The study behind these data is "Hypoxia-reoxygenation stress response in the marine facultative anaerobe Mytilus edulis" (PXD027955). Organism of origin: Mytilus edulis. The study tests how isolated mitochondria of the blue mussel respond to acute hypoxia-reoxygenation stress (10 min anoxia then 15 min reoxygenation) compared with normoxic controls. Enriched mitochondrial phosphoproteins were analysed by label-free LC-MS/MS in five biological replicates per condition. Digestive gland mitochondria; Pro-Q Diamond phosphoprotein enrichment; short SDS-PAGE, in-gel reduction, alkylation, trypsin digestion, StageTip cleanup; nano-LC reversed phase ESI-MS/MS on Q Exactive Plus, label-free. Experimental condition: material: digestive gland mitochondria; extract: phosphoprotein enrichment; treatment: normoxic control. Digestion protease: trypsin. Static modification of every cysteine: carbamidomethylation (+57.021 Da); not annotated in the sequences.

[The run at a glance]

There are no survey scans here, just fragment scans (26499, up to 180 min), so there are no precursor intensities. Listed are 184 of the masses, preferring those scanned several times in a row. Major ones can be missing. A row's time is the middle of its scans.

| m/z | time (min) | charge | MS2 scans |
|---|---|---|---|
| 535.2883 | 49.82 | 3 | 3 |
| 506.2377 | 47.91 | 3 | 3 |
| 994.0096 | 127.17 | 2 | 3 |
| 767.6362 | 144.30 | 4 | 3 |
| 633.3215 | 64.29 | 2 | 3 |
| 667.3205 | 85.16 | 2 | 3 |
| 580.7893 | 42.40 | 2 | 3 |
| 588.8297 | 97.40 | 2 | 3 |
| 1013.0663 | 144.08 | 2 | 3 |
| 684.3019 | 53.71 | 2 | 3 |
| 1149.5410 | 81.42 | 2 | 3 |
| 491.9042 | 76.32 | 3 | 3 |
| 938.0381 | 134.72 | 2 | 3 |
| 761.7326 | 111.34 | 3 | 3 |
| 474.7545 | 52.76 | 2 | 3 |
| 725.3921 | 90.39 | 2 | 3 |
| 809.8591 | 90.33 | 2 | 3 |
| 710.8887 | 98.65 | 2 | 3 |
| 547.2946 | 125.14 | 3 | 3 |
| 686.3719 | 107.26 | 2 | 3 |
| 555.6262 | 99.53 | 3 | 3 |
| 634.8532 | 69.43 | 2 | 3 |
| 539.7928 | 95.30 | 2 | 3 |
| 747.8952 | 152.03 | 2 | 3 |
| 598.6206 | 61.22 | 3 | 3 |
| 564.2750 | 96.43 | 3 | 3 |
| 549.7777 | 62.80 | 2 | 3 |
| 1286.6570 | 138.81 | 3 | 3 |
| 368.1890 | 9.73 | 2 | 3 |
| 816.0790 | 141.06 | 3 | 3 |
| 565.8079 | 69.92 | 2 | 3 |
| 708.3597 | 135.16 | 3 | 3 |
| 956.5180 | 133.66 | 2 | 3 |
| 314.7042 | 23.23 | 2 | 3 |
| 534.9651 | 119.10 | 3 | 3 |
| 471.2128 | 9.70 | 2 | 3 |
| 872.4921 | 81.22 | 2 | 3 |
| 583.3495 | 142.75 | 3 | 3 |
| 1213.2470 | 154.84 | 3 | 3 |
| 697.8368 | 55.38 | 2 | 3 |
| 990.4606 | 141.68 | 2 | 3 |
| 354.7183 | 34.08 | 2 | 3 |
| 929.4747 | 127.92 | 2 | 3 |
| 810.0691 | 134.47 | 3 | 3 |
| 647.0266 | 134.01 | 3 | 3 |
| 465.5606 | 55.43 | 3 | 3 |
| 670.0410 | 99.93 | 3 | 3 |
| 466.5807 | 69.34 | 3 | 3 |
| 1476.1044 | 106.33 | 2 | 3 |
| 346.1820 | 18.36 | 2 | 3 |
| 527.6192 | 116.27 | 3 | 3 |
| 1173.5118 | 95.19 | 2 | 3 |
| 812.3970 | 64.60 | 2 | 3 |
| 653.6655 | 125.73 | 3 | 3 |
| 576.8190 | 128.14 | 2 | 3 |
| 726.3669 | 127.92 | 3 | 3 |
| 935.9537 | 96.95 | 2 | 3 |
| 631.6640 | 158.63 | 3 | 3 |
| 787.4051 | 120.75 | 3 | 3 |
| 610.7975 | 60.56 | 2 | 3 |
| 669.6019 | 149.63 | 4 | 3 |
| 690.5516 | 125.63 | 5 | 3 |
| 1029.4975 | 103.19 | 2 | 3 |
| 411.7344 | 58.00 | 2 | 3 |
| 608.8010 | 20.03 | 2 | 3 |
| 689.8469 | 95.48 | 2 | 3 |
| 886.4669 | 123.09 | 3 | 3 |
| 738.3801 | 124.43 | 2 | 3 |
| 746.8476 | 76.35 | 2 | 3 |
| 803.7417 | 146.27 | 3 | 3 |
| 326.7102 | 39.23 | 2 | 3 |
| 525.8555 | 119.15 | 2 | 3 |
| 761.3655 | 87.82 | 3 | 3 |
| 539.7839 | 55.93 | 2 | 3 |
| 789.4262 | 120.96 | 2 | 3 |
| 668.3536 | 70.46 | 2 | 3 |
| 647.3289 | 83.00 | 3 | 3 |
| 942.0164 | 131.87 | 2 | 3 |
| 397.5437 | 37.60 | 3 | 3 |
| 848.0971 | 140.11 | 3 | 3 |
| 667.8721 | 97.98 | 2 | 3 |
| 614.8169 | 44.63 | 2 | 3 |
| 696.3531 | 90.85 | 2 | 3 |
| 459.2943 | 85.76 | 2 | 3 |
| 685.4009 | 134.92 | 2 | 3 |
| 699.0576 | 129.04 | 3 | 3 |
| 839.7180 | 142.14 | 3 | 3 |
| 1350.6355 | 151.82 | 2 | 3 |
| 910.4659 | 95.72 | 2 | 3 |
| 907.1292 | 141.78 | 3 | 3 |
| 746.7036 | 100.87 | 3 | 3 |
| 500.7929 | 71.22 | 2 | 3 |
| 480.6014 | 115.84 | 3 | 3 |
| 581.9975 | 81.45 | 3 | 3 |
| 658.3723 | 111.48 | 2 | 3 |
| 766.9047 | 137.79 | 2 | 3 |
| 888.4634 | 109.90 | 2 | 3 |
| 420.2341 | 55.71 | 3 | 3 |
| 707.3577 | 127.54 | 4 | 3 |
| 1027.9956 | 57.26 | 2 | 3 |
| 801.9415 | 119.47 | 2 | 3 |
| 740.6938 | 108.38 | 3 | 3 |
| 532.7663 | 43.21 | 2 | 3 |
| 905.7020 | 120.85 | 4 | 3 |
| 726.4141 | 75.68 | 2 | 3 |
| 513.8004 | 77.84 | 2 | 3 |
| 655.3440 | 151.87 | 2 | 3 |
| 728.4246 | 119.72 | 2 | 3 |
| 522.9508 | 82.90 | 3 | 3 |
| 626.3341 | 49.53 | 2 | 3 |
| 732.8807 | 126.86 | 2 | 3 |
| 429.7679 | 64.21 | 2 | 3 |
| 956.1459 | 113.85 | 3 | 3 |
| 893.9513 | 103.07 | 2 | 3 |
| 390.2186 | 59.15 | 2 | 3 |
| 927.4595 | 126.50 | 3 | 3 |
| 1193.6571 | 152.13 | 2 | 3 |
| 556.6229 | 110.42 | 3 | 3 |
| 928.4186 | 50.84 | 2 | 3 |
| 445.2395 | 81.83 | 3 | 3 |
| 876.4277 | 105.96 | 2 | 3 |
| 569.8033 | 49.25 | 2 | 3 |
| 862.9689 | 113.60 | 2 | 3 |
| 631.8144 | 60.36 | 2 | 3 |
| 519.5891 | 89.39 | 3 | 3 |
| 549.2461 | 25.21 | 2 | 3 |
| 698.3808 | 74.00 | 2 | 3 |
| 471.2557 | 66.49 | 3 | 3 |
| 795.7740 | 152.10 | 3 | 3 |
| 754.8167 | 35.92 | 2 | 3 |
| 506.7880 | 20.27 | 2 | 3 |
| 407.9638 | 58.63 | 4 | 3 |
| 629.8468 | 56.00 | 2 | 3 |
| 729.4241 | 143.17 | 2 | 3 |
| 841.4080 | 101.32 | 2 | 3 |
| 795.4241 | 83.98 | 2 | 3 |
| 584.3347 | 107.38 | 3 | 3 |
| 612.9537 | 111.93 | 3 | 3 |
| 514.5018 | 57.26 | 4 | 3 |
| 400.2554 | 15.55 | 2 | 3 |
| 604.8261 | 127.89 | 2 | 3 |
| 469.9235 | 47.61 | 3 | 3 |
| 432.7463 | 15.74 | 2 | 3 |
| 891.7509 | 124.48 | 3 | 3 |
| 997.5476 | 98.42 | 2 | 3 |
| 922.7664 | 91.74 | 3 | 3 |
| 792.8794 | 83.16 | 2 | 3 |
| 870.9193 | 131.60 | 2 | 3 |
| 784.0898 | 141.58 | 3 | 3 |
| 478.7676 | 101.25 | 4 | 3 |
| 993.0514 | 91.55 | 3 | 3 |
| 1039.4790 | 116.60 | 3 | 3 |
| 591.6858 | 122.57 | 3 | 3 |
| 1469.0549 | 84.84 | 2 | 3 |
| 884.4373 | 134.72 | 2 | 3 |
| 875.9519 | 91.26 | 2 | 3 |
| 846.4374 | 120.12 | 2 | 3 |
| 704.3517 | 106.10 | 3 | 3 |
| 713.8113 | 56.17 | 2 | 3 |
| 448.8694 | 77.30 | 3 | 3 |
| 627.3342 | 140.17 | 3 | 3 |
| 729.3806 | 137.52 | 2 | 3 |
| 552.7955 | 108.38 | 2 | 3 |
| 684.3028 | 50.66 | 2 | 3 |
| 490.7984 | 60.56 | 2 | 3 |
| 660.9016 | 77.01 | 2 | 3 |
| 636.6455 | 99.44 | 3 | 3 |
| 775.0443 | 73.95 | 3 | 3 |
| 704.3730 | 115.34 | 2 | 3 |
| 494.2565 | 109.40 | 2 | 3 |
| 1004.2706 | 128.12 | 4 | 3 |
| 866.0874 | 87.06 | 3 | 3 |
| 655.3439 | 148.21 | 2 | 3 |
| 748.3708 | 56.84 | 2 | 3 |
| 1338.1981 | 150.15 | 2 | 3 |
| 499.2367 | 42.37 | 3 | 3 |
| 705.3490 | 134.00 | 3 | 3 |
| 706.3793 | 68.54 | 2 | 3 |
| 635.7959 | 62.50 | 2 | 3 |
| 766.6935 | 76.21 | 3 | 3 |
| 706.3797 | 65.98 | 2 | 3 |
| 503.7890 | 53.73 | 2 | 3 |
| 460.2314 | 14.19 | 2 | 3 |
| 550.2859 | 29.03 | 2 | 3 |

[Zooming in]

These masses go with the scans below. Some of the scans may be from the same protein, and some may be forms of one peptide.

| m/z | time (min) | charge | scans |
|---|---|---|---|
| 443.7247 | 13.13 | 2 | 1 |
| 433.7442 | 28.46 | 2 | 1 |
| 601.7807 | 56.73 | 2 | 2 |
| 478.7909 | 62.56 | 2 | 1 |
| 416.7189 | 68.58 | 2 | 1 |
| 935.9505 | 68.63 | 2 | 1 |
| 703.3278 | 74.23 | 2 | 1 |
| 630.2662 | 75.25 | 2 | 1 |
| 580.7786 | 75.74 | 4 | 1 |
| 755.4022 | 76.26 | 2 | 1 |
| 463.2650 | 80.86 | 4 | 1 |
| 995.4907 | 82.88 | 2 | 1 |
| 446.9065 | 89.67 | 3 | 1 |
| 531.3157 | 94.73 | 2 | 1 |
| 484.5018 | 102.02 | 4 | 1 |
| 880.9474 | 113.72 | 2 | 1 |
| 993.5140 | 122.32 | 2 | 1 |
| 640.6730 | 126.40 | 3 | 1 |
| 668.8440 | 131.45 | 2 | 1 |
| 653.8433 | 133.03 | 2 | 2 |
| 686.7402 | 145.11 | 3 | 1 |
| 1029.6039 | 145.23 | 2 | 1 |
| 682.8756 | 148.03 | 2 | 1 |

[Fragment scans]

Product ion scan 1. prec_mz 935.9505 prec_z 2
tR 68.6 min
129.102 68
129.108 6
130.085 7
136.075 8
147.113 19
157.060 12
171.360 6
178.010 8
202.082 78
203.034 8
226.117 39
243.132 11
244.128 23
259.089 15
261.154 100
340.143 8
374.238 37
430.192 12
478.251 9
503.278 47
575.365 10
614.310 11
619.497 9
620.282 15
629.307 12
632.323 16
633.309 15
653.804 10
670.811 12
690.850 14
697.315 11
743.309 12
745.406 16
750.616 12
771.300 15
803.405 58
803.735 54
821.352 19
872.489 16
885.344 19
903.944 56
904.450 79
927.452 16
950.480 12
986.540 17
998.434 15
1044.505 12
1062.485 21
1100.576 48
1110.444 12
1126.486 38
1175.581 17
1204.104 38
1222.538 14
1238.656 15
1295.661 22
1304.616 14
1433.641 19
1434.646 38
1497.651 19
Putative peptide: SNLDM[+15.9949]GHNLQLEELNK
Match confidence: 99%
Runners-up: nothing close
From: NAD(P)H oxidase (H2O2-forming) (MEDL_7909, A0A8S3QDP3)
Interpreted peaks: 129.10 = y1-H2O, 130.09 = y1-NH3, 147.11 = y1, 202.08 = b2, 243.13 = internal LE, 244.13 = y2-NH3, 259.09 = internal EE, 261.15 = y2, 374.24 = y3, 430.19 = b4, 503.28 = y4, 614.31 = y5-H2O, 620.28 = b11^2, 632.32 = y5, 743.31 = a7, 745.41 = y6, 771.30 = b7, 821.35 = b8-CH4SO, 885.34 = b8, 903.94 = parent-CH4SO^2, 904.45 = parent-CH4SO^2 isotope, 927.45 = parent-NH3^2, 986.54 = y8, 998.43 = b9, 1062.49 = b10-CH4SO, 1100.58 = y9, 1126.49 = b10, 1222.54 = b11-NH3, 1304.62 = b12-CH4SO, 1497.65 = b13

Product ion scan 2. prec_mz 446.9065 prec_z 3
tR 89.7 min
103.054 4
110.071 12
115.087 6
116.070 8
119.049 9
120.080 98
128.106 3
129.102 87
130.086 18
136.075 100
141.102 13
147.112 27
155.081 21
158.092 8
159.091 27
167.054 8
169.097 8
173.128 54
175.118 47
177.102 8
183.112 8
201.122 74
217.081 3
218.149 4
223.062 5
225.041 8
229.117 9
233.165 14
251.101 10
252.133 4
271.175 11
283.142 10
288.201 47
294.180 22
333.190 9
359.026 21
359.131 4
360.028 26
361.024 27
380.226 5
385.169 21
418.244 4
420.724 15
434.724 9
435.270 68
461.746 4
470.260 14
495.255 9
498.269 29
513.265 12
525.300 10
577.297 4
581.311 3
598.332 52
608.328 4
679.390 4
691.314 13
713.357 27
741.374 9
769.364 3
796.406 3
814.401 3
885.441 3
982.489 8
Putative peptide: DLKPATDYFLR
Match confidence: 99%
Runners-up: nothing close
From: Fibronectin type-III domain-containing protein 3A,Fibronectin type-III domain-containing protein 3a (MEDL_8284, A0A8S3QI16)
Interpreted peaks: 120.08 = imm F, 136.08 = imm Y, 141.10 = internal PA-CO, 158.09 = y1-NH3, 169.10 = internal PA, 175.12 = y1, 201.12 = a2, 217.08 = internal TD, 229.12 = b2, 271.18 = y2-NH3, 288.20 = y2, 385.17 = internal PATD, 418.24 = y3-NH3, 435.27 = y3, 525.30 = b5, 598.33 = y4, 713.36 = y5, 741.37 = b7, 814.40 = y6, 885.44 = y7, 982.49 = y8

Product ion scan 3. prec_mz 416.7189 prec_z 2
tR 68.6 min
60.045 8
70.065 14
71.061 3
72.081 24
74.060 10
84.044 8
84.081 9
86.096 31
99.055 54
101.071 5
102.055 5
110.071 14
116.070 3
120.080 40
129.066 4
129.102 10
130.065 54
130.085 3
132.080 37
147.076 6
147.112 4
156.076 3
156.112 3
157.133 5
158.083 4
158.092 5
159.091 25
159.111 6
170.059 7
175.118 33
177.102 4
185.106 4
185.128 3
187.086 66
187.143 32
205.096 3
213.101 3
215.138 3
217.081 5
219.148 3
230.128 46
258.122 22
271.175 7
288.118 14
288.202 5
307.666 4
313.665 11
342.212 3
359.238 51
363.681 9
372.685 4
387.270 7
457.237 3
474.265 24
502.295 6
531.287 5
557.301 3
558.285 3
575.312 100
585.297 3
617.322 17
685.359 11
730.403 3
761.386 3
Putative peptide: AWTDAIR
Match confidence: 99%
Runners-up: nothing close
From: NAD(P)H oxidase (H2O2-forming) (MEDL_7909, A0A8S3QDP3)
Interpreted peaks: 74.06 = imm T, 86.10 = imm L/I, 158.09 = y1-NH3, 159.09 = imm W, 175.12 = y1, 230.13 = a2, 258.12 = b2, 271.18 = y2-NH3, 288.12 = internal TDA, 288.20 = y2, 342.21 = y3-NH3, 359.24 = y3, 372.69 = y6-NH3^2, 457.24 = y4-NH3, 474.27 = y4, 557.30 = y5-H2O, 558.29 = y5-NH3, 575.31 = y5, 761.39 = y6

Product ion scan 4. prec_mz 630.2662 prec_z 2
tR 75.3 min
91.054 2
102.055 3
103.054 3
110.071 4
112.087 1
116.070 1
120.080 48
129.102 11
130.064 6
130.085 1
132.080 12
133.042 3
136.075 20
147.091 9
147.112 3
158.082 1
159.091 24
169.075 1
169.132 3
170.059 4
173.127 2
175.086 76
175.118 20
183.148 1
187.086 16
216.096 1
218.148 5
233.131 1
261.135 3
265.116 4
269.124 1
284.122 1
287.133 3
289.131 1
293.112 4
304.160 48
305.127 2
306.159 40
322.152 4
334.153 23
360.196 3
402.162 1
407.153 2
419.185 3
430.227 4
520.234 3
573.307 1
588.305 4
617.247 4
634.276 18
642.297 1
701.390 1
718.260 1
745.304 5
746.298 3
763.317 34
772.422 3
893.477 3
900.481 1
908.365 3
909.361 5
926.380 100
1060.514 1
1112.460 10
Putative peptide: FWYENTDER
Match confidence: 90%
Runners-up: nothing close
From: NAD(P)H oxidase (H2O2-forming) (MEDL_7909, A0A8S3QDP3)
Interpreted peaks: 102.06 = imm E, 112.09 = imm R-NH3, 120.08 = imm F, 136.08 = imm Y, 159.09 = imm W, 175.12 = y1, 216.10 = internal NT, 265.12 = internal YE-CO, 287.13 = y2-NH3, 293.11 = internal YE, 304.16 = y2, 306.16 = a2, 334.15 = b2, 402.16 = y3-NH3, 407.15 = internal YEN, 419.19 = y3, 520.23 = y4, 617.25 = y5-NH3, 634.28 = y5, 745.30 = y6-H2O, 746.30 = y6-NH3, 763.32 = y6, 908.37 = y7-H2O, 909.36 = y7-NH3, 926.38 = y7, 1112.46 = y8

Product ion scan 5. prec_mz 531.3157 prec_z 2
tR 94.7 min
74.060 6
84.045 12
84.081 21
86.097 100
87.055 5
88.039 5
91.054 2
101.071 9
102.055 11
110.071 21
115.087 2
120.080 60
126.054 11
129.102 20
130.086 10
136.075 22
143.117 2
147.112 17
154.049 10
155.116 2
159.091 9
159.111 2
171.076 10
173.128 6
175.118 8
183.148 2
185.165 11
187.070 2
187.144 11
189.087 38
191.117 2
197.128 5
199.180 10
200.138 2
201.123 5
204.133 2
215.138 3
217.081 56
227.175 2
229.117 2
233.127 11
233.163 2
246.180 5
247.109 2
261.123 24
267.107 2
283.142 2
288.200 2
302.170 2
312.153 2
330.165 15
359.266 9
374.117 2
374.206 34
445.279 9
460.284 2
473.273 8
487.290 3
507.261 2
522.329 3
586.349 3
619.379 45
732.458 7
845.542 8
Putative peptide: SELIPYLVK
Match confidence: 99%
Runners-up: nothing close
From: Translation initiation factor eIF2B subunit gamma (MEDL_18594, A0A8S3R8L8)
Interpreted peaks: 84.05 = imm E-H2O, 84.08 = imm K-NH3, 86.10 = imm L/I, 102.06 = imm E, 129.10 = y1-H2O, 130.09 = y1-NH3, 136.08 = imm Y, 147.11 = y1, 189.09 = a2, 199.18 = internal LI-CO, 217.08 = b2, 227.18 = internal LI, 233.13 = internal PY-CO, 246.18 = y2, 261.12 = internal PY, 302.17 = a3, 312.15 = b3-H2O, 330.17 = b3, 359.27 = y3, 374.21 = internal IPY, 473.27 = internal PYLV, 487.29 = internal LIPY, 522.33 = y4, 619.38 = y5, 732.46 = y6, 845.54 = y7

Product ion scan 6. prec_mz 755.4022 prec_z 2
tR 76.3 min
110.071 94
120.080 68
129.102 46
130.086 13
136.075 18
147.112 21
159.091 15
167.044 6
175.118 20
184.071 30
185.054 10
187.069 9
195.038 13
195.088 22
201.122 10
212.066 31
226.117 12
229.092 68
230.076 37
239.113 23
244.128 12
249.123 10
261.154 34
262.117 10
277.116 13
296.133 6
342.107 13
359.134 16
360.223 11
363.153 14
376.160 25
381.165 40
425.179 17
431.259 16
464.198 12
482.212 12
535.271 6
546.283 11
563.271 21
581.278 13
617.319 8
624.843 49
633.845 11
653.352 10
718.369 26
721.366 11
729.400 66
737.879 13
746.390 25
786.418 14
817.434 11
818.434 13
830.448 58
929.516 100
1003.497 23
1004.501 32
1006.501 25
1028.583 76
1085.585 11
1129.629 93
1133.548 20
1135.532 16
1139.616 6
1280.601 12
Putative peptide: WGHTVVTPGIWTR
Match confidence: 99%
Runners-up: nothing close
From: NAD(P)H oxidase (H2O2-forming) (MEDL_7909, A0A8S3QDP3)
Interpreted peaks: 110.07 = imm H, 159.09 = imm W, 175.12 = y1, 195.09 = internal GH, 201.12 = internal TV, 239.11 = internal HT, 296.13 = internal GHT, 363.15 = b3-H2O, 381.17 = b3, 464.20 = b4-H2O, 482.21 = b4, 563.27 = b5-H2O, 581.28 = b5, 624.84 = y11-H2O^2, 633.85 = y11^2, 653.35 = y12-H2O^2, 729.40 = y6, 746.39 = parent-H2O^2, 830.45 = y7, 929.52 = y8, 1028.58 = y9, 1129.63 = y10

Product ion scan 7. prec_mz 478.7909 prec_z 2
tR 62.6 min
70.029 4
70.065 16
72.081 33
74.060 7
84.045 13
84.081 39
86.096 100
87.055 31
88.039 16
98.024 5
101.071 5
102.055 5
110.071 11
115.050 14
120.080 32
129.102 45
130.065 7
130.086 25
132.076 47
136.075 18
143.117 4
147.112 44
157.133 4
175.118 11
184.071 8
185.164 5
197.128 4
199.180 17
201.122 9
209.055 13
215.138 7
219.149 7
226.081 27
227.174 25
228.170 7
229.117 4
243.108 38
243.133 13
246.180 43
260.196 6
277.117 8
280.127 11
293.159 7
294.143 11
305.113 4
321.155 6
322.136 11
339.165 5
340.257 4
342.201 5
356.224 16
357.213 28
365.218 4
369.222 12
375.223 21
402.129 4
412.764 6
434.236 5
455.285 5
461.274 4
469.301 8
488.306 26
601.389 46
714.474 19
Putative peptide: NQILIEVK
Match confidence: 99%
Runners-up: nothing close
From: NAD(P)H oxidase (H2O2-forming) (MEDL_7909, A0A8S3QDP3)
Interpreted peaks: 72.08 = imm V, 84.05 = imm E-H2O, 84.08 = imm K-NH3, 86.10 = imm L/I, 87.06 = a1, 101.07 = imm Q, 102.06 = imm E, 129.10 = y1-H2O, 130.09 = y1-NH3, 147.11 = y1, 199.18 = internal IL-CO, 201.12 = internal EV-CO, 215.14 = internal IE-CO, 226.08 = b2-NH3, 227.17 = internal IL, 228.17 = y2-H2O, 229.12 = internal EV, 243.11 = b2, 243.13 = internal IE, 246.18 = y2, 339.17 = b3-NH3, 340.26 = internal ILI, 342.20 = internal IEV, 357.21 = y3-H2O, 375.22 = y3, 412.76 = y7-H2O^2, 455.29 = internal LIEV, 469.30 = internal ILIE, 488.31 = y4, 601.39 = y5, 714.47 = y6

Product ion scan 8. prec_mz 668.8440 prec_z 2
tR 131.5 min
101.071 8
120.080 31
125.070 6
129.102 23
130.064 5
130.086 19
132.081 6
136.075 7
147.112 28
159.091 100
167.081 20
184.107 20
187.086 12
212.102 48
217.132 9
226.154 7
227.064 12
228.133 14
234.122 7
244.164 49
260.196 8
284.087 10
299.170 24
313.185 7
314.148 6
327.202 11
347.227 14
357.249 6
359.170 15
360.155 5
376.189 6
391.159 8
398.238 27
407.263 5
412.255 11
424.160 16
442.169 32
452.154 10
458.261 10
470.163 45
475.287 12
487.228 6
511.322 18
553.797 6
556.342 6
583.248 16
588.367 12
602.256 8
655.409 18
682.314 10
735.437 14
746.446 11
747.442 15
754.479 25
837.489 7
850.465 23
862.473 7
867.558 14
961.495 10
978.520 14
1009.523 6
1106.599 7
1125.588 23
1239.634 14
Putative peptide: PNFQDFLQSLK
Match confidence: 99%
Runners-up: nothing close
From: NAD(P)H oxidase (H2O2-forming) (MEDL_7909, A0A8S3QDP3)
Interpreted peaks: 101.07 = imm Q, 120.08 = imm F, 129.10 = y1-H2O, 130.09 = y1-NH3, 147.11 = y1, 184.11 = a2, 212.10 = b2, 260.20 = y2, 347.23 = y3, 359.17 = b3, 391.16 = internal FQD, 458.26 = y4-NH3, 475.29 = y4, 487.23 = b4, 588.37 = y5, 602.26 = b5, 735.44 = y6, 850.47 = y7, 961.50 = y8-NH3, 978.52 = y8, 1125.59 = y9, 1239.63 = y10

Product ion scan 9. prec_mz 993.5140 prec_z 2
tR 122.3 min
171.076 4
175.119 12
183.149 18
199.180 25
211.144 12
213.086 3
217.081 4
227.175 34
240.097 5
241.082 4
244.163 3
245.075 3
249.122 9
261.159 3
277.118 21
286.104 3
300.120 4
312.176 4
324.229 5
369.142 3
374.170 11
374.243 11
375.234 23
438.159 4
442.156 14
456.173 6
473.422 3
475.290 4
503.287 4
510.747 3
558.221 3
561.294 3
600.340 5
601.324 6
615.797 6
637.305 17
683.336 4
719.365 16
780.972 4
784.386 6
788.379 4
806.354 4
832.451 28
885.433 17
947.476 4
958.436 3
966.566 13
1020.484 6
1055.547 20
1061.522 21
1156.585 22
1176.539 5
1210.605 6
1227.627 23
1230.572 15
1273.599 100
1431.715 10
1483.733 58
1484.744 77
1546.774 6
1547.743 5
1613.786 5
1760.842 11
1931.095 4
Putative peptide: LIFEPIPDNDLGTADSLR
Match confidence: 99%
Runners-up: nothing close
From: Translation initiation factor eIF2B subunit gamma (MEDL_18594, A0A8S3R8L8)
Interpreted peaks: 175.12 = y1, 183.15 = internal PI-CO, 199.18 = a2, 211.14 = internal PI, 213.09 = internal PD, 227.18 = b2, 249.12 = internal FE-CO, 261.16 = internal IF, 277.12 = internal FE, 374.17 = internal FEP, 374.24 = b3, 375.23 = y3, 442.16 = internal PDND, 475.29 = a4, 503.29 = b4, 561.29 = y5, 600.34 = b5, 637.31 = y12^2, 719.37 = y7, 832.45 = y8, 947.48 = y9, 1061.52 = y10, 1176.54 = y11, 1273.60 = y12, 1483.73 = y14, 1484.74 = y14 isotope

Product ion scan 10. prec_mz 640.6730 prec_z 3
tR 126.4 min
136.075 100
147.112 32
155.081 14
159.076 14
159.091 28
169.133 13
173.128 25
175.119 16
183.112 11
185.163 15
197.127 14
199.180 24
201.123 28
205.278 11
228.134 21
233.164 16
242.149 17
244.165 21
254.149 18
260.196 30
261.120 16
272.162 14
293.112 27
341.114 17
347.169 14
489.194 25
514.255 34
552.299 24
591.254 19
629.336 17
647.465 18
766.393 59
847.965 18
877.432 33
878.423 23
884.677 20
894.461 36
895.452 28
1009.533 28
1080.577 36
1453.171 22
Putative peptide: TGLNQLQSALQDVYEIK
Match confidence: 99%
Runners-up: nothing close
From: EXOC3 (MEDL_55763, A0A8S3UBG7)
Interpreted peaks: 136.08 = imm Y, 147.11 = y1, 159.08 = b2, 228.13 = internal LN, 242.15 = internal QL, 244.17 = a3, 254.15 = b3-H2O, 260.20 = y2, 272.16 = b3, 293.11 = internal YE, 514.26 = b5, 552.30 = y4, 766.39 = y6, 877.43 = y7-NH3, 894.46 = y7, 895.45 = b9-H2O, 1009.53 = b10-NH3

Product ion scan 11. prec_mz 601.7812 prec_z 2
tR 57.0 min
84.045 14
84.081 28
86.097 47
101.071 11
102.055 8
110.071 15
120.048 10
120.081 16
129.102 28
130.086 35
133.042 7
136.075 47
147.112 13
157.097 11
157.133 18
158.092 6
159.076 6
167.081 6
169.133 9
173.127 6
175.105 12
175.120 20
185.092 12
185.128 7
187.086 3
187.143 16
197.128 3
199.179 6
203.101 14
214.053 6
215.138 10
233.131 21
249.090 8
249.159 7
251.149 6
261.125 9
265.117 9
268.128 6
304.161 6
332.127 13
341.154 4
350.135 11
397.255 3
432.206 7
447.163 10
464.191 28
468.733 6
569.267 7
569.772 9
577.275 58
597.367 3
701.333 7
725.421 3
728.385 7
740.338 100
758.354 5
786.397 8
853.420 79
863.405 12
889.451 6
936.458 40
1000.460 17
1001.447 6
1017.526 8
Putative peptide: TTM[+15.9949]LYICER
Match confidence: 99%
Runners-up: nothing close
From: NAD(P)H oxidase (H2O2-forming) (MEDL_7909, A0A8S3QDP3)
Interpreted peaks: 84.05 = imm E-H2O, 86.10 = imm L/I, 102.06 = imm E, 133.04 = imm C(cam), 136.08 = imm Y, 158.09 = y1-NH3, 175.11 = a2, 175.12 = y1, 185.09 = b2-H2O, 203.10 = b2, 233.13 = internal M[+15.9949]L-CO, 249.09 = internal TM[+15.9949], 261.13 = internal M[+15.9949]L, 304.16 = y2, 332.13 = b3-H2O, 350.14 = b3, 447.16 = y3-NH3, 464.19 = y3, 577.28 = y4, 740.34 = y5, 853.42 = y6, 936.46 = y7-CH4SO, 1000.46 = y7

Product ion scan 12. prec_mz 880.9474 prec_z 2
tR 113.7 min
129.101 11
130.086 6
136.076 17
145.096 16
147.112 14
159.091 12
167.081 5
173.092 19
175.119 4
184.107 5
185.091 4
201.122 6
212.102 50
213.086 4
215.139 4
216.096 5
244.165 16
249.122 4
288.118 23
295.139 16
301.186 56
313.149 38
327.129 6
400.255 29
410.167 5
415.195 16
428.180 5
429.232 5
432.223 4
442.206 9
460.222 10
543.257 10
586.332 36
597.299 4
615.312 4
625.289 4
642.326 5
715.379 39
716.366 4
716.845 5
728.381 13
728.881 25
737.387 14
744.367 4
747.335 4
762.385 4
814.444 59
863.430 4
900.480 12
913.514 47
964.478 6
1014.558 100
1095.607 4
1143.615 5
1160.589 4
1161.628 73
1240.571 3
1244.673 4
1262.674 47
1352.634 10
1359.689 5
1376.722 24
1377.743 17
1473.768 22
Putative peptide: TADPNTFTVVEWVGPK
Match confidence: 99%
Runners-up: nothing close
From: NAD(P)H oxidase (H2O2-forming) (MEDL_7909, A0A8S3QDP3)
Interpreted peaks: 129.10 = y1-H2O, 130.09 = y1-NH3, 145.10 = a2, 147.11 = y1, 159.09 = imm W, 173.09 = b2, 184.11 = internal PN-CO, 185.09 = internal DP-CO, 201.12 = internal TV, 212.10 = internal PN, 213.09 = internal DP, 216.10 = internal NT, 244.17 = y2, 249.12 = internal TF, 288.12 = b3, 295.14 = internal PNT-H2O, 301.19 = y3, 313.15 = internal PNT, 327.13 = internal DPN, 400.26 = y4, 415.20 = internal VEW, 429.23 = internal TVVE, 586.33 = y5, 715.38 = y6, 728.38 = y13-H2O^2, 728.88 = y13-NH3^2, 737.39 = y13^2, 747.34 = b7, 814.44 = y7, 913.51 = y8, 1014.56 = y9, 1143.62 = y10-H2O, 1161.63 = y10, 1244.67 = y11-H2O, 1262.67 = y11, 1359.69 = y12-NH3, 1376.72 = y12, 1473.77 = y13

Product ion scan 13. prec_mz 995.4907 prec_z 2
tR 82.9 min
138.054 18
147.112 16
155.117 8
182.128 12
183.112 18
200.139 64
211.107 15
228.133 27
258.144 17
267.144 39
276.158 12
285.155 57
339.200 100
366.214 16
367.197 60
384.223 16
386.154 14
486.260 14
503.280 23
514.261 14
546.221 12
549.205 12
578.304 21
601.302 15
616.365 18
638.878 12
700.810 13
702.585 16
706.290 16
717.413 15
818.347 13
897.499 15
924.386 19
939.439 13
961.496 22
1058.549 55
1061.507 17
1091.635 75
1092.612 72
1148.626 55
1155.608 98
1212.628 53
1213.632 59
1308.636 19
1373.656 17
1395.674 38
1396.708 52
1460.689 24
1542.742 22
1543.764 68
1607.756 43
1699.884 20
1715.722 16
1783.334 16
Putative peptide: QVGVFSCGPPPM[+15.9949]TLQVEK
Match confidence: 99%
Runners-up: nothing close
From: NAD(P)H oxidase (H2O2-forming) (MEDL_7909, A0A8S3QDP3)
Interpreted peaks: 147.11 = y1, 200.14 = a2, 211.11 = b2-NH3, 228.13 = b2, 258.14 = y2-H2O, 267.14 = b3-H2O, 276.16 = y2, 285.16 = b3, 366.21 = b4-H2O, 367.20 = b4-NH3, 384.22 = b4, 486.26 = y4-NH3, 503.28 = y4, 514.26 = b5-NH3, 578.30 = y10^2, 601.30 = b6-NH3, 616.37 = y5, 717.41 = y6, 818.35 = b8-NH3, 897.50 = y8-CH4SO, 961.50 = y8, 1058.55 = y9, 1148.63 = y11-CH4SO, 1155.61 = y10, 1212.63 = y11, 1213.63 = y11 isotope

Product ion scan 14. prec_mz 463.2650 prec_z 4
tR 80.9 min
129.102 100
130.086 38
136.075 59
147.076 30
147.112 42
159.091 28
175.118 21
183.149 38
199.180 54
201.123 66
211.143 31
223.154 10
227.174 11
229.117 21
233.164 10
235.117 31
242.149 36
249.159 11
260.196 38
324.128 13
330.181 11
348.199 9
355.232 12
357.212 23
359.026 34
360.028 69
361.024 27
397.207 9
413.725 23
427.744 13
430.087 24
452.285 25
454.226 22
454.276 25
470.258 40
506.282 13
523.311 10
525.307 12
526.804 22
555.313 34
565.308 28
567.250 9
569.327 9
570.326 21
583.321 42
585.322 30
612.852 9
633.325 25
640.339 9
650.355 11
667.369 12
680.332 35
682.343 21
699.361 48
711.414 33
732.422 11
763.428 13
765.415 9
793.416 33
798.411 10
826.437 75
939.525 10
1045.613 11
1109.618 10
Putative peptide: DLKLDNVLLDKEGHIK
Match confidence: 99%
Runners-up: nothing close
From: Protein kinase C (MEDL_32027, A0A8S3SD67)
Interpreted peaks: 129.10 = y1-H2O, 130.09 = y1-NH3, 147.11 = y1, 199.18 = internal LL-CO, 201.12 = a2, 227.17 = internal LL, 229.12 = b2, 260.20 = y2, 324.13 = internal EGH, 357.21 = b3, 413.73 = y7^2, 452.29 = b4-H2O, 454.28 = y4, 470.26 = y8^2, 526.80 = y9^2, 565.31 = y5-H2O, 570.33 = b10^2, 583.32 = y5, 585.32 = b5, 682.34 = b6-NH3, 699.36 = b6, 711.41 = y6, 826.44 = y7, 939.53 = y8

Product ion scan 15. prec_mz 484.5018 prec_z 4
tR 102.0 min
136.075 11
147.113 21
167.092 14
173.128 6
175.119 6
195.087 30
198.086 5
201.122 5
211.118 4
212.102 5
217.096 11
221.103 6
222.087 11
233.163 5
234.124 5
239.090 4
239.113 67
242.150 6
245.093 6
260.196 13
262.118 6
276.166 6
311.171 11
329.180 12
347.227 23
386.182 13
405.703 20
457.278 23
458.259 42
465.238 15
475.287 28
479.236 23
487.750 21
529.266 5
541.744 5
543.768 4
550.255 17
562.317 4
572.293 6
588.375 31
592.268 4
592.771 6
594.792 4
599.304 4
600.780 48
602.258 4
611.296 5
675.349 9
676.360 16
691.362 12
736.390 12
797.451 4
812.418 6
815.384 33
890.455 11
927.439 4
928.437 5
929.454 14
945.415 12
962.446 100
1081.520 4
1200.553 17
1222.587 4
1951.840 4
Compared with scan 8, the neutral mass is about 598.30 Da heavier. Recurring here: scan 8's y1, y2, y3, y4 and y5. Moved by the same mass: that scan's b5 to 1200.55 (b10 here).
Putative peptide: THFGRPNFQDFLQSLK
Match confidence: 99%
Runners-up: nothing close
From: NAD(P)H oxidase (H2O2-forming) (MEDL_7909, A0A8S3QDP3)
Interpreted peaks: 147.11 = y1, 173.13 = internal SL-CO, 201.12 = internal SL, 211.12 = a2, 212.10 = internal PN, 221.10 = b2-H2O, 234.12 = internal NF-CO, 239.11 = b2, 242.15 = internal LQ, 260.20 = y2, 262.12 = internal NF, 311.17 = internal LQS-H2O, 329.18 = internal LQS, 347.23 = y3, 386.18 = b3, 405.70 = b7^2, 457.28 = y4-H2O, 458.26 = y4-NH3, 475.29 = y4, 479.24 = b8^2, 588.38 = y5, 592.27 = b10-NH3^2, 592.77 = b10-NH3^2 isotope, 599.30 = b5, 600.78 = b10^2, 602.26 = internal PNFQD, 1200.55 = b10

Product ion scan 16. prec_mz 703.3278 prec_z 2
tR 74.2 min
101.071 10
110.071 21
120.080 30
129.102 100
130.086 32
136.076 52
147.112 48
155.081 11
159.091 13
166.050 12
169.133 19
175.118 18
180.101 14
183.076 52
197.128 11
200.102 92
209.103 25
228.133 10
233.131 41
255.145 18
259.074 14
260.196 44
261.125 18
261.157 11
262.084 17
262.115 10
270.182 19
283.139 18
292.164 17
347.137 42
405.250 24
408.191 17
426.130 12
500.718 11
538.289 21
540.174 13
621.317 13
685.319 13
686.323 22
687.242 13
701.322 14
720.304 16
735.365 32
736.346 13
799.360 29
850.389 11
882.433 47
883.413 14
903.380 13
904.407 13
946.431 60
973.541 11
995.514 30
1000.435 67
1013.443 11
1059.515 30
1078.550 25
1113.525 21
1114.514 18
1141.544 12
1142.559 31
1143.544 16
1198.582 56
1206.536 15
Putative peptide: AQM[+15.9949]IFNM[+15.9949]YDIK
Match confidence: 99%
Runners-up: nothing close
From: NAD(P)H oxidase (H2O2-forming) (MEDL_7909, A0A8S3QDP3)
Interpreted peaks: 101.07 = imm Q, 120.08 = imm F, 129.10 = y1-H2O, 130.09 = y1-NH3, 136.08 = imm Y, 147.11 = y1, 183.08 = b2-NH3, 200.10 = b2, 260.20 = y2, 283.14 = b3-CH4SO, 347.14 = b3, 408.19 = internal M[+15.9949]IF, 426.13 = internal M[+15.9949]YD, 538.29 = y4, 540.17 = internal NM[+15.9949]YD, 621.32 = y5-CH4SO, 685.32 = y5, 735.37 = y6-CH4SO, 799.36 = y6, 882.43 = y7-CH4SO, 946.43 = y7, 995.51 = y8-CH4SO, 1059.52 = y8, 1206.54 = y9
Apparently also in the isolation window: YKLPSDEYFSR (2+, m/z 702.84): 175.12 = y1, 292.16 = b2, 405.25 = b3, 701.32 = y5, 903.38 = y7, 1000.44 = y8

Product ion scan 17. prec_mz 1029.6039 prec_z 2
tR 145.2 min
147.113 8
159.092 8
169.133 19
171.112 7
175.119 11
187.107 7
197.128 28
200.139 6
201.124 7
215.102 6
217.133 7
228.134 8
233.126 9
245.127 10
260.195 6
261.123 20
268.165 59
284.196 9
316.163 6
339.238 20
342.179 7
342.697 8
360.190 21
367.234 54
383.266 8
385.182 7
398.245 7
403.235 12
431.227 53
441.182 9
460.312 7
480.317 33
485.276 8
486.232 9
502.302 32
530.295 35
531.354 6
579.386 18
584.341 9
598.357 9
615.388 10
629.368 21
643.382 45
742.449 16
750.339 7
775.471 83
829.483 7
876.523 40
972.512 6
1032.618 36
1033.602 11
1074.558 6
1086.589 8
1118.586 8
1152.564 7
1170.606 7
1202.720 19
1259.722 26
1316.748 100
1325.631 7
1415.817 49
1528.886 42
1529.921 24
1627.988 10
Putative peptide: YPVAVLVGGGIGVTPFASILK
Match confidence: 99%
Runners-up: nothing close
From: NAD(P)H oxidase (H2O2-forming) (MEDL_7909, A0A8S3QDP3)
Interpreted peaks: 147.11 = y1, 169.13 = internal PV-CO, 171.11 = internal VA, 197.13 = internal PV, 201.12 = internal VT, 217.13 = internal PF-CO, 228.13 = internal GGI, 233.13 = a2, 245.13 = internal PF, 260.20 = y2, 261.12 = b2, 268.17 = internal PVA, 284.20 = internal AVL, 316.16 = internal PFA, 342.18 = b3-H2O, 360.19 = b3, 367.23 = internal PVAV, 383.27 = internal VAVL, 403.24 = a4, 431.23 = b4, 460.31 = y4, 480.32 = internal PVAVL, 502.30 = a5, 530.30 = b5, 531.35 = y5, 579.39 = internal PVAVLV, 615.39 = a6, 629.37 = internal PFASIL, 643.38 = b6, 742.45 = b7, 775.47 = y7, 876.52 = y8, 1032.62 = y10, 1202.72 = y12, 1259.72 = y13, 1316.75 = y14, 1415.82 = y15, 1528.89 = y16, 1627.99 = y17

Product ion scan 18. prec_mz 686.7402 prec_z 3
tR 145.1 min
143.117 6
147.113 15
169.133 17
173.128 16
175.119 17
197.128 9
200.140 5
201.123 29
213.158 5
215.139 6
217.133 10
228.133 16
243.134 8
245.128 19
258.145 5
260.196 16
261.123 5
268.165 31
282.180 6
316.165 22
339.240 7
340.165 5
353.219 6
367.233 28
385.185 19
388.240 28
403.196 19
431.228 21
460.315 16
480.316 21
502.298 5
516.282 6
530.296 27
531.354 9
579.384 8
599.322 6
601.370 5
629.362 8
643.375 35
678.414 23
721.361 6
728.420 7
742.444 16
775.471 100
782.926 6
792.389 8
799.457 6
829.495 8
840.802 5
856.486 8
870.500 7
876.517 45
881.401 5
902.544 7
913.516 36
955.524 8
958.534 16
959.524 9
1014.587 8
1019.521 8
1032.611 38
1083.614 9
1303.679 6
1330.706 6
The same neutral mass as scan 17, in a different charge state and at about the same time. The peaks in common include scan 17's b7, y1, y2, y4, y5, y7, y8 and y10.
Putative peptide: YPVAVLVGGGIGVTPFASILK
Match confidence: 99%
Runners-up: nothing close
From: NAD(P)H oxidase (H2O2-forming) (MEDL_7909, A0A8S3QDP3)
Interpreted peaks: 147.11 = y1, 169.13 = internal PV-CO, 173.13 = internal VT-CO, 197.13 = internal PV, 201.12 = internal VT, 213.16 = internal VL, 217.13 = internal PF-CO, 228.13 = internal GGI, 245.13 = internal PF, 258.15 = internal GVT, 260.20 = y2, 261.12 = b2, 268.17 = internal PVA, 316.17 = internal PFA, 367.23 = internal PVAV, 388.24 = y7^2, 403.20 = internal PFAS, 431.23 = b4, 460.32 = y4, 480.32 = internal PVAVL, 502.30 = a5, 516.28 = internal PFASI, 530.30 = b5, 531.35 = y5, 579.38 = internal PVAVLV, 629.36 = internal PFASIL, 643.38 = b6, 678.41 = y6, 742.44 = b7, 775.47 = y7, 799.46 = b8, 856.49 = b9, 876.52 = y8, 913.52 = b10, 1014.59 = y10-H2O, 1032.61 = y10, 1083.61 = b12

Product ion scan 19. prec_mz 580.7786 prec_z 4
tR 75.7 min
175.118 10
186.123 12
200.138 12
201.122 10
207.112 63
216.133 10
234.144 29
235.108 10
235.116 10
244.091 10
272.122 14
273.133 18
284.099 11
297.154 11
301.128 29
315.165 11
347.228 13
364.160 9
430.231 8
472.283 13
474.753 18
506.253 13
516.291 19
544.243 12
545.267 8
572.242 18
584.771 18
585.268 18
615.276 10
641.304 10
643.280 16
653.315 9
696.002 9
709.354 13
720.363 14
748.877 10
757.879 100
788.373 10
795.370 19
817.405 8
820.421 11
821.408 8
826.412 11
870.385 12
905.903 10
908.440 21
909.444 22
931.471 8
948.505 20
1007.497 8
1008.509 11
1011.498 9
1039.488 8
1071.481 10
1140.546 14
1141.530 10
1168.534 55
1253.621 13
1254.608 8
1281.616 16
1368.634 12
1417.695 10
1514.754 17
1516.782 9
Putative peptide: YADGVYHPSGADRPNPFELSK
Match confidence: 90%
Runners-up: nothing close
From: NAD(P)H oxidase (H2O2-forming) (MEDL_7909, A0A8S3QDP3)
Interpreted peaks: 207.11 = a2, 216.13 = y2-H2O, 234.14 = y2, 235.11 = b2, 244.09 = internal ADG, 272.12 = internal DGV, 347.23 = y3, 585.27 = internal PNPFE, 696.00 = y19^3, 709.35 = y13^2, 748.88 = y14-H2O^2, 757.88 = y14^2, 817.41 = y7-NH3, 826.41 = y15^2, 1417.70 = y13, 1514.75 = y14

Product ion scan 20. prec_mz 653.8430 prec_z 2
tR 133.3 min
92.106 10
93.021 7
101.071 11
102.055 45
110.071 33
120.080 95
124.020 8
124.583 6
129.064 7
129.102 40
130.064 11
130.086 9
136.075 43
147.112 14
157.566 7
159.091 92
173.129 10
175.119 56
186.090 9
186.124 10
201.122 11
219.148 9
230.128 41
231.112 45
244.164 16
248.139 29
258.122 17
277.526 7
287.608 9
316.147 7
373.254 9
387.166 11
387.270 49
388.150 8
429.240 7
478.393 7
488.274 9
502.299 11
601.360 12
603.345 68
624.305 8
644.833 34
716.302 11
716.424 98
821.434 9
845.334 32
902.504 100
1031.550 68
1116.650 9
Putative peptide: QFEWLTDVIR
Match confidence: 99%
Runners-up: nothing close
From: NAD(P)H oxidase (H2O2-forming) (MEDL_7909, A0A8S3QDP3)
Interpreted peaks: 101.07 = a1, 102.06 = imm E, 120.08 = imm F, 159.09 = imm W, 175.12 = y1, 248.14 = a2, 258.12 = b2-H2O, 316.15 = internal TDV, 387.17 = b3-H2O, 387.27 = y3, 388.15 = b3-NH3, 502.30 = y4, 603.35 = y5, 644.83 = parent-H2O^2, 716.42 = y6, 902.50 = y7, 1031.55 = y8

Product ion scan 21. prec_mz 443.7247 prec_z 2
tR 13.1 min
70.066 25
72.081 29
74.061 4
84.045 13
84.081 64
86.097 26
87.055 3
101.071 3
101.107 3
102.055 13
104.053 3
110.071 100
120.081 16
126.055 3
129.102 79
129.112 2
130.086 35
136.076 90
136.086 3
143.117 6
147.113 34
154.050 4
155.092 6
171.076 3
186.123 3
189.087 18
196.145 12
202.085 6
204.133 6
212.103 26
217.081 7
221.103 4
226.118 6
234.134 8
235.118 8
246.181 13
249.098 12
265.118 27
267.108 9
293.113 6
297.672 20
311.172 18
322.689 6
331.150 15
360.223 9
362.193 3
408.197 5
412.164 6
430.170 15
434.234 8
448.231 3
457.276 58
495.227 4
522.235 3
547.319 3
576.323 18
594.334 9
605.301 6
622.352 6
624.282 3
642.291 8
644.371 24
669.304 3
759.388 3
Putative peptide: YEHPNVK
Match confidence: 99%
Runners-up: nothing close
From: NAD(P)H oxidase (H2O2-forming) (MEDL_7909, A0A8S3QDP3)
Interpreted peaks: 70.07 = imm P, 72.08 = imm V, 84.05 = imm E-H2O, 84.08 = imm K-NH3, 87.06 = imm N, 101.11 = imm K, 102.06 = imm E, 110.07 = imm H, 129.10 = y1-H2O, 130.09 = y1-NH3, 136.08 = imm Y, 147.11 = y1, 212.10 = internal PN, 235.12 = internal HP, 246.18 = y2, 249.10 = internal EH-H2O, 265.12 = a2, 267.11 = internal EH, 293.11 = b2, 297.67 = y5^2, 311.17 = internal PNV, 360.22 = y3, 362.19 = y6^2, 412.16 = b3-H2O, 430.17 = b3, 448.23 = internal HPNV, 457.28 = y4, 594.33 = y5

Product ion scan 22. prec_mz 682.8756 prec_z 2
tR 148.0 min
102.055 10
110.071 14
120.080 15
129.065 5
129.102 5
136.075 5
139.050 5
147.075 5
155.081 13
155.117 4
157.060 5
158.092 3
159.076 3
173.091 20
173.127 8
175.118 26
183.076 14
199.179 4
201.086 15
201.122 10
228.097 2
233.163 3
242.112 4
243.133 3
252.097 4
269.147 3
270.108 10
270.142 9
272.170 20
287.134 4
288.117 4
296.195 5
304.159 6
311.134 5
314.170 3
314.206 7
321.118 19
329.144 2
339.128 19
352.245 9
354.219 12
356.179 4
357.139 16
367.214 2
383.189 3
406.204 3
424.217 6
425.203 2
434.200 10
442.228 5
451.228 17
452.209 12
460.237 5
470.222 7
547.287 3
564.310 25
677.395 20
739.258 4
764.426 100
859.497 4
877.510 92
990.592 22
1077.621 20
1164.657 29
Putative peptide: EASSLLSLLFER
Match confidence: 99%
Runners-up: nothing close
From: Protein kinase C (MEDL_32027, A0A8S3SD67)
Interpreted peaks: 102.06 = a1, 120.08 = imm F, 158.09 = y1-NH3, 159.08 = internal AS, 173.09 = a2, 173.13 = internal SL-CO, 175.12 = y1, 183.08 = b2-H2O, 201.09 = b2, 201.12 = internal SL, 270.11 = b3-H2O, 287.13 = y2-NH3, 288.12 = b3, 296.20 = internal SLL-H2O, 304.16 = y2, 314.21 = internal SLL, 357.14 = b4-H2O, 434.20 = y3-NH3, 451.23 = y3, 470.22 = b5-H2O, 547.29 = y4-NH3, 564.31 = y4, 677.40 = y5, 764.43 = y6, 859.50 = y7-H2O, 877.51 = y7, 990.59 = y8, 1077.62 = y9, 1164.66 = y10

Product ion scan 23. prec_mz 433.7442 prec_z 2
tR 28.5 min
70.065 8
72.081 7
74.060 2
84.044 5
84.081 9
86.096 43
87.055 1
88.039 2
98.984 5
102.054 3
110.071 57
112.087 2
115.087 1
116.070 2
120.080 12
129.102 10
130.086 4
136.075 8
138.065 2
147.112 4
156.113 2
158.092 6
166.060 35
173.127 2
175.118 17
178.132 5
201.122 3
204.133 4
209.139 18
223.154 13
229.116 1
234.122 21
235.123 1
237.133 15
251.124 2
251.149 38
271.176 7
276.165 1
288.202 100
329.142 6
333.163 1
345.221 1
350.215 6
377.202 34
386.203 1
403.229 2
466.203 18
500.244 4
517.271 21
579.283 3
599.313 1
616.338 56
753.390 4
Putative peptide: IHVNDLR
Match confidence: 99%
Runners-up: nothing close
From: NAD(P)H oxidase (H2O2-forming) (MEDL_7909, A0A8S3QDP3)
Interpreted peaks: 72.08 = imm V, 86.10 = imm L/I, 87.06 = imm N, 88.04 = imm D, 110.07 = imm H, 112.09 = imm R-NH3, 158.09 = y1-NH3, 175.12 = y1, 201.12 = internal DL-CO, 209.14 = internal HV-CO, 223.15 = a2, 229.12 = internal DL, 237.13 = internal HV, 251.15 = b2, 271.18 = y2-NH3, 288.20 = y2, 329.14 = internal VND, 350.22 = b3, 377.20 = y6^2, 386.20 = y3-NH3, 403.23 = y3, 466.20 = internal HVND, 500.24 = y4-NH3, 517.27 = y4, 579.28 = b5, 599.31 = y5-NH3, 616.34 = y5, 753.39 = y6

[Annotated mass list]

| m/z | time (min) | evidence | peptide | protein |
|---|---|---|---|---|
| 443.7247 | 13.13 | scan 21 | YEHPNVK | NAD(P)H oxidase (H2O2-forming) (A0A8S3QDP3) |
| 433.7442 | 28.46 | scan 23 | IHVNDLR | NAD(P)H oxidase (H2O2-forming) (A0A8S3QDP3) |
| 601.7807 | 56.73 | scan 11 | TTM[+15.9949]LYICER | NAD(P)H oxidase (H2O2-forming) (A0A8S3QDP3) |
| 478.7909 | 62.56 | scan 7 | NQILIEVK | NAD(P)H oxidase (H2O2-forming) (A0A8S3QDP3) |
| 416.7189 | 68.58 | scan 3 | AWTDAIR | NAD(P)H oxidase (H2O2-forming) (A0A8S3QDP3) |
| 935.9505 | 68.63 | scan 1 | SNLDM[+15.9949]GHNLQLEELNK | NAD(P)H oxidase (H2O2-forming) (A0A8S3QDP3) |
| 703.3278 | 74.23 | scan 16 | AQM[+15.9949]IFNM[+15.9949]YDIK | NAD(P)H oxidase (H2O2-forming) (A0A8S3QDP3) |
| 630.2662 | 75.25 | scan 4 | FWYENTDER | NAD(P)H oxidase (H2O2-forming) (A0A8S3QDP3) |
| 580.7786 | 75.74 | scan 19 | YADGVYHPSGADRPNPFELSK | NAD(P)H oxidase (H2O2-forming) (A0A8S3QDP3) |
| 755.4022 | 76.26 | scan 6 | WGHTVVTPGIWTR | NAD(P)H oxidase (H2O2-forming) (A0A8S3QDP3) |
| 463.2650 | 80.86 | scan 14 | DLKLDNVLLDKEGHIK | Protein kinase C (A0A8S3SD67) |
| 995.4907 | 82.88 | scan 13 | QVGVFSCGPPPM[+15.9949]TLQVEK | NAD(P)H oxidase (H2O2-forming) (A0A8S3QDP3) |
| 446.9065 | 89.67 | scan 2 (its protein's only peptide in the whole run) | DLKPATDYFLR | Fibronectin type-III domain-containing protein 3A,Fibronectin type-III domain-containing protein 3a (A0A8S3QI16) (rests on one peptide) |
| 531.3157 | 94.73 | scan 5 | SELIPYLVK | Translation initiation factor eIF2B subunit gamma (A0A8S3R8L8) |
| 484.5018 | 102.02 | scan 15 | THFGRPNFQDFLQSLK | NAD(P)H oxidase (H2O2-forming) (A0A8S3QDP3) |
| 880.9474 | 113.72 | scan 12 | TADPNTFTVVEWVGPK | NAD(P)H oxidase (H2O2-forming) (A0A8S3QDP3) |
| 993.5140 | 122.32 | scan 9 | LIFEPIPDNDLGTADSLR | Translation initiation factor eIF2B subunit gamma (A0A8S3R8L8) |
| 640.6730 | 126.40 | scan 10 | TGLNQLQSALQDVYEIK | EXOC3 (A0A8S3UBG7) |
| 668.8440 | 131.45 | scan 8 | PNFQDFLQSLK | NAD(P)H oxidase (H2O2-forming) (A0A8S3QDP3) |
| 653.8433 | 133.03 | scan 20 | QFEWLTDVIR | NAD(P)H oxidase (H2O2-forming) (A0A8S3QDP3) |
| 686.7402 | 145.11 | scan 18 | YPVAVLVGGGIGVTPFASILK | NAD(P)H oxidase (H2O2-forming) (A0A8S3QDP3) |
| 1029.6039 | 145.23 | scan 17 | YPVAVLVGGGIGVTPFASILK | NAD(P)H oxidase (H2O2-forming) (A0A8S3QDP3) |
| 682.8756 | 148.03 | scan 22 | EASSLLSLLFER | Protein kinase C (A0A8S3SD67) |

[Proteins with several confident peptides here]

- Scans 1, 3, 4, 6, 7, 8, 11, 12, 13, 15, 16, 17, 18, 19, 20, 21 and 23: 16 peptides of NAD(P)H oxidase (H2O2-forming) (MEDL_7909, A0A8S3QDP3). These scans cover residues 57-77, 179-185, 354-366, 551-559, 685-700, 717-723, 834-849, 909-919, 1290-1297, 1399-1419, 1447-1456, 1484-1492 and 1510-1550 of its 1571 residues.
- Scans 5 and 9: 2 peptides of Translation initiation factor eIF2B subunit gamma (MEDL_18594, A0A8S3R8L8). These scans cover residues 70-87 and 222-230 of its 421 residues.
- Scans 14 and 22: 2 peptides of Protein kinase C (MEDL_32027, A0A8S3SD67). These scans cover residues 510-525 and 611-622 of its 713 residues.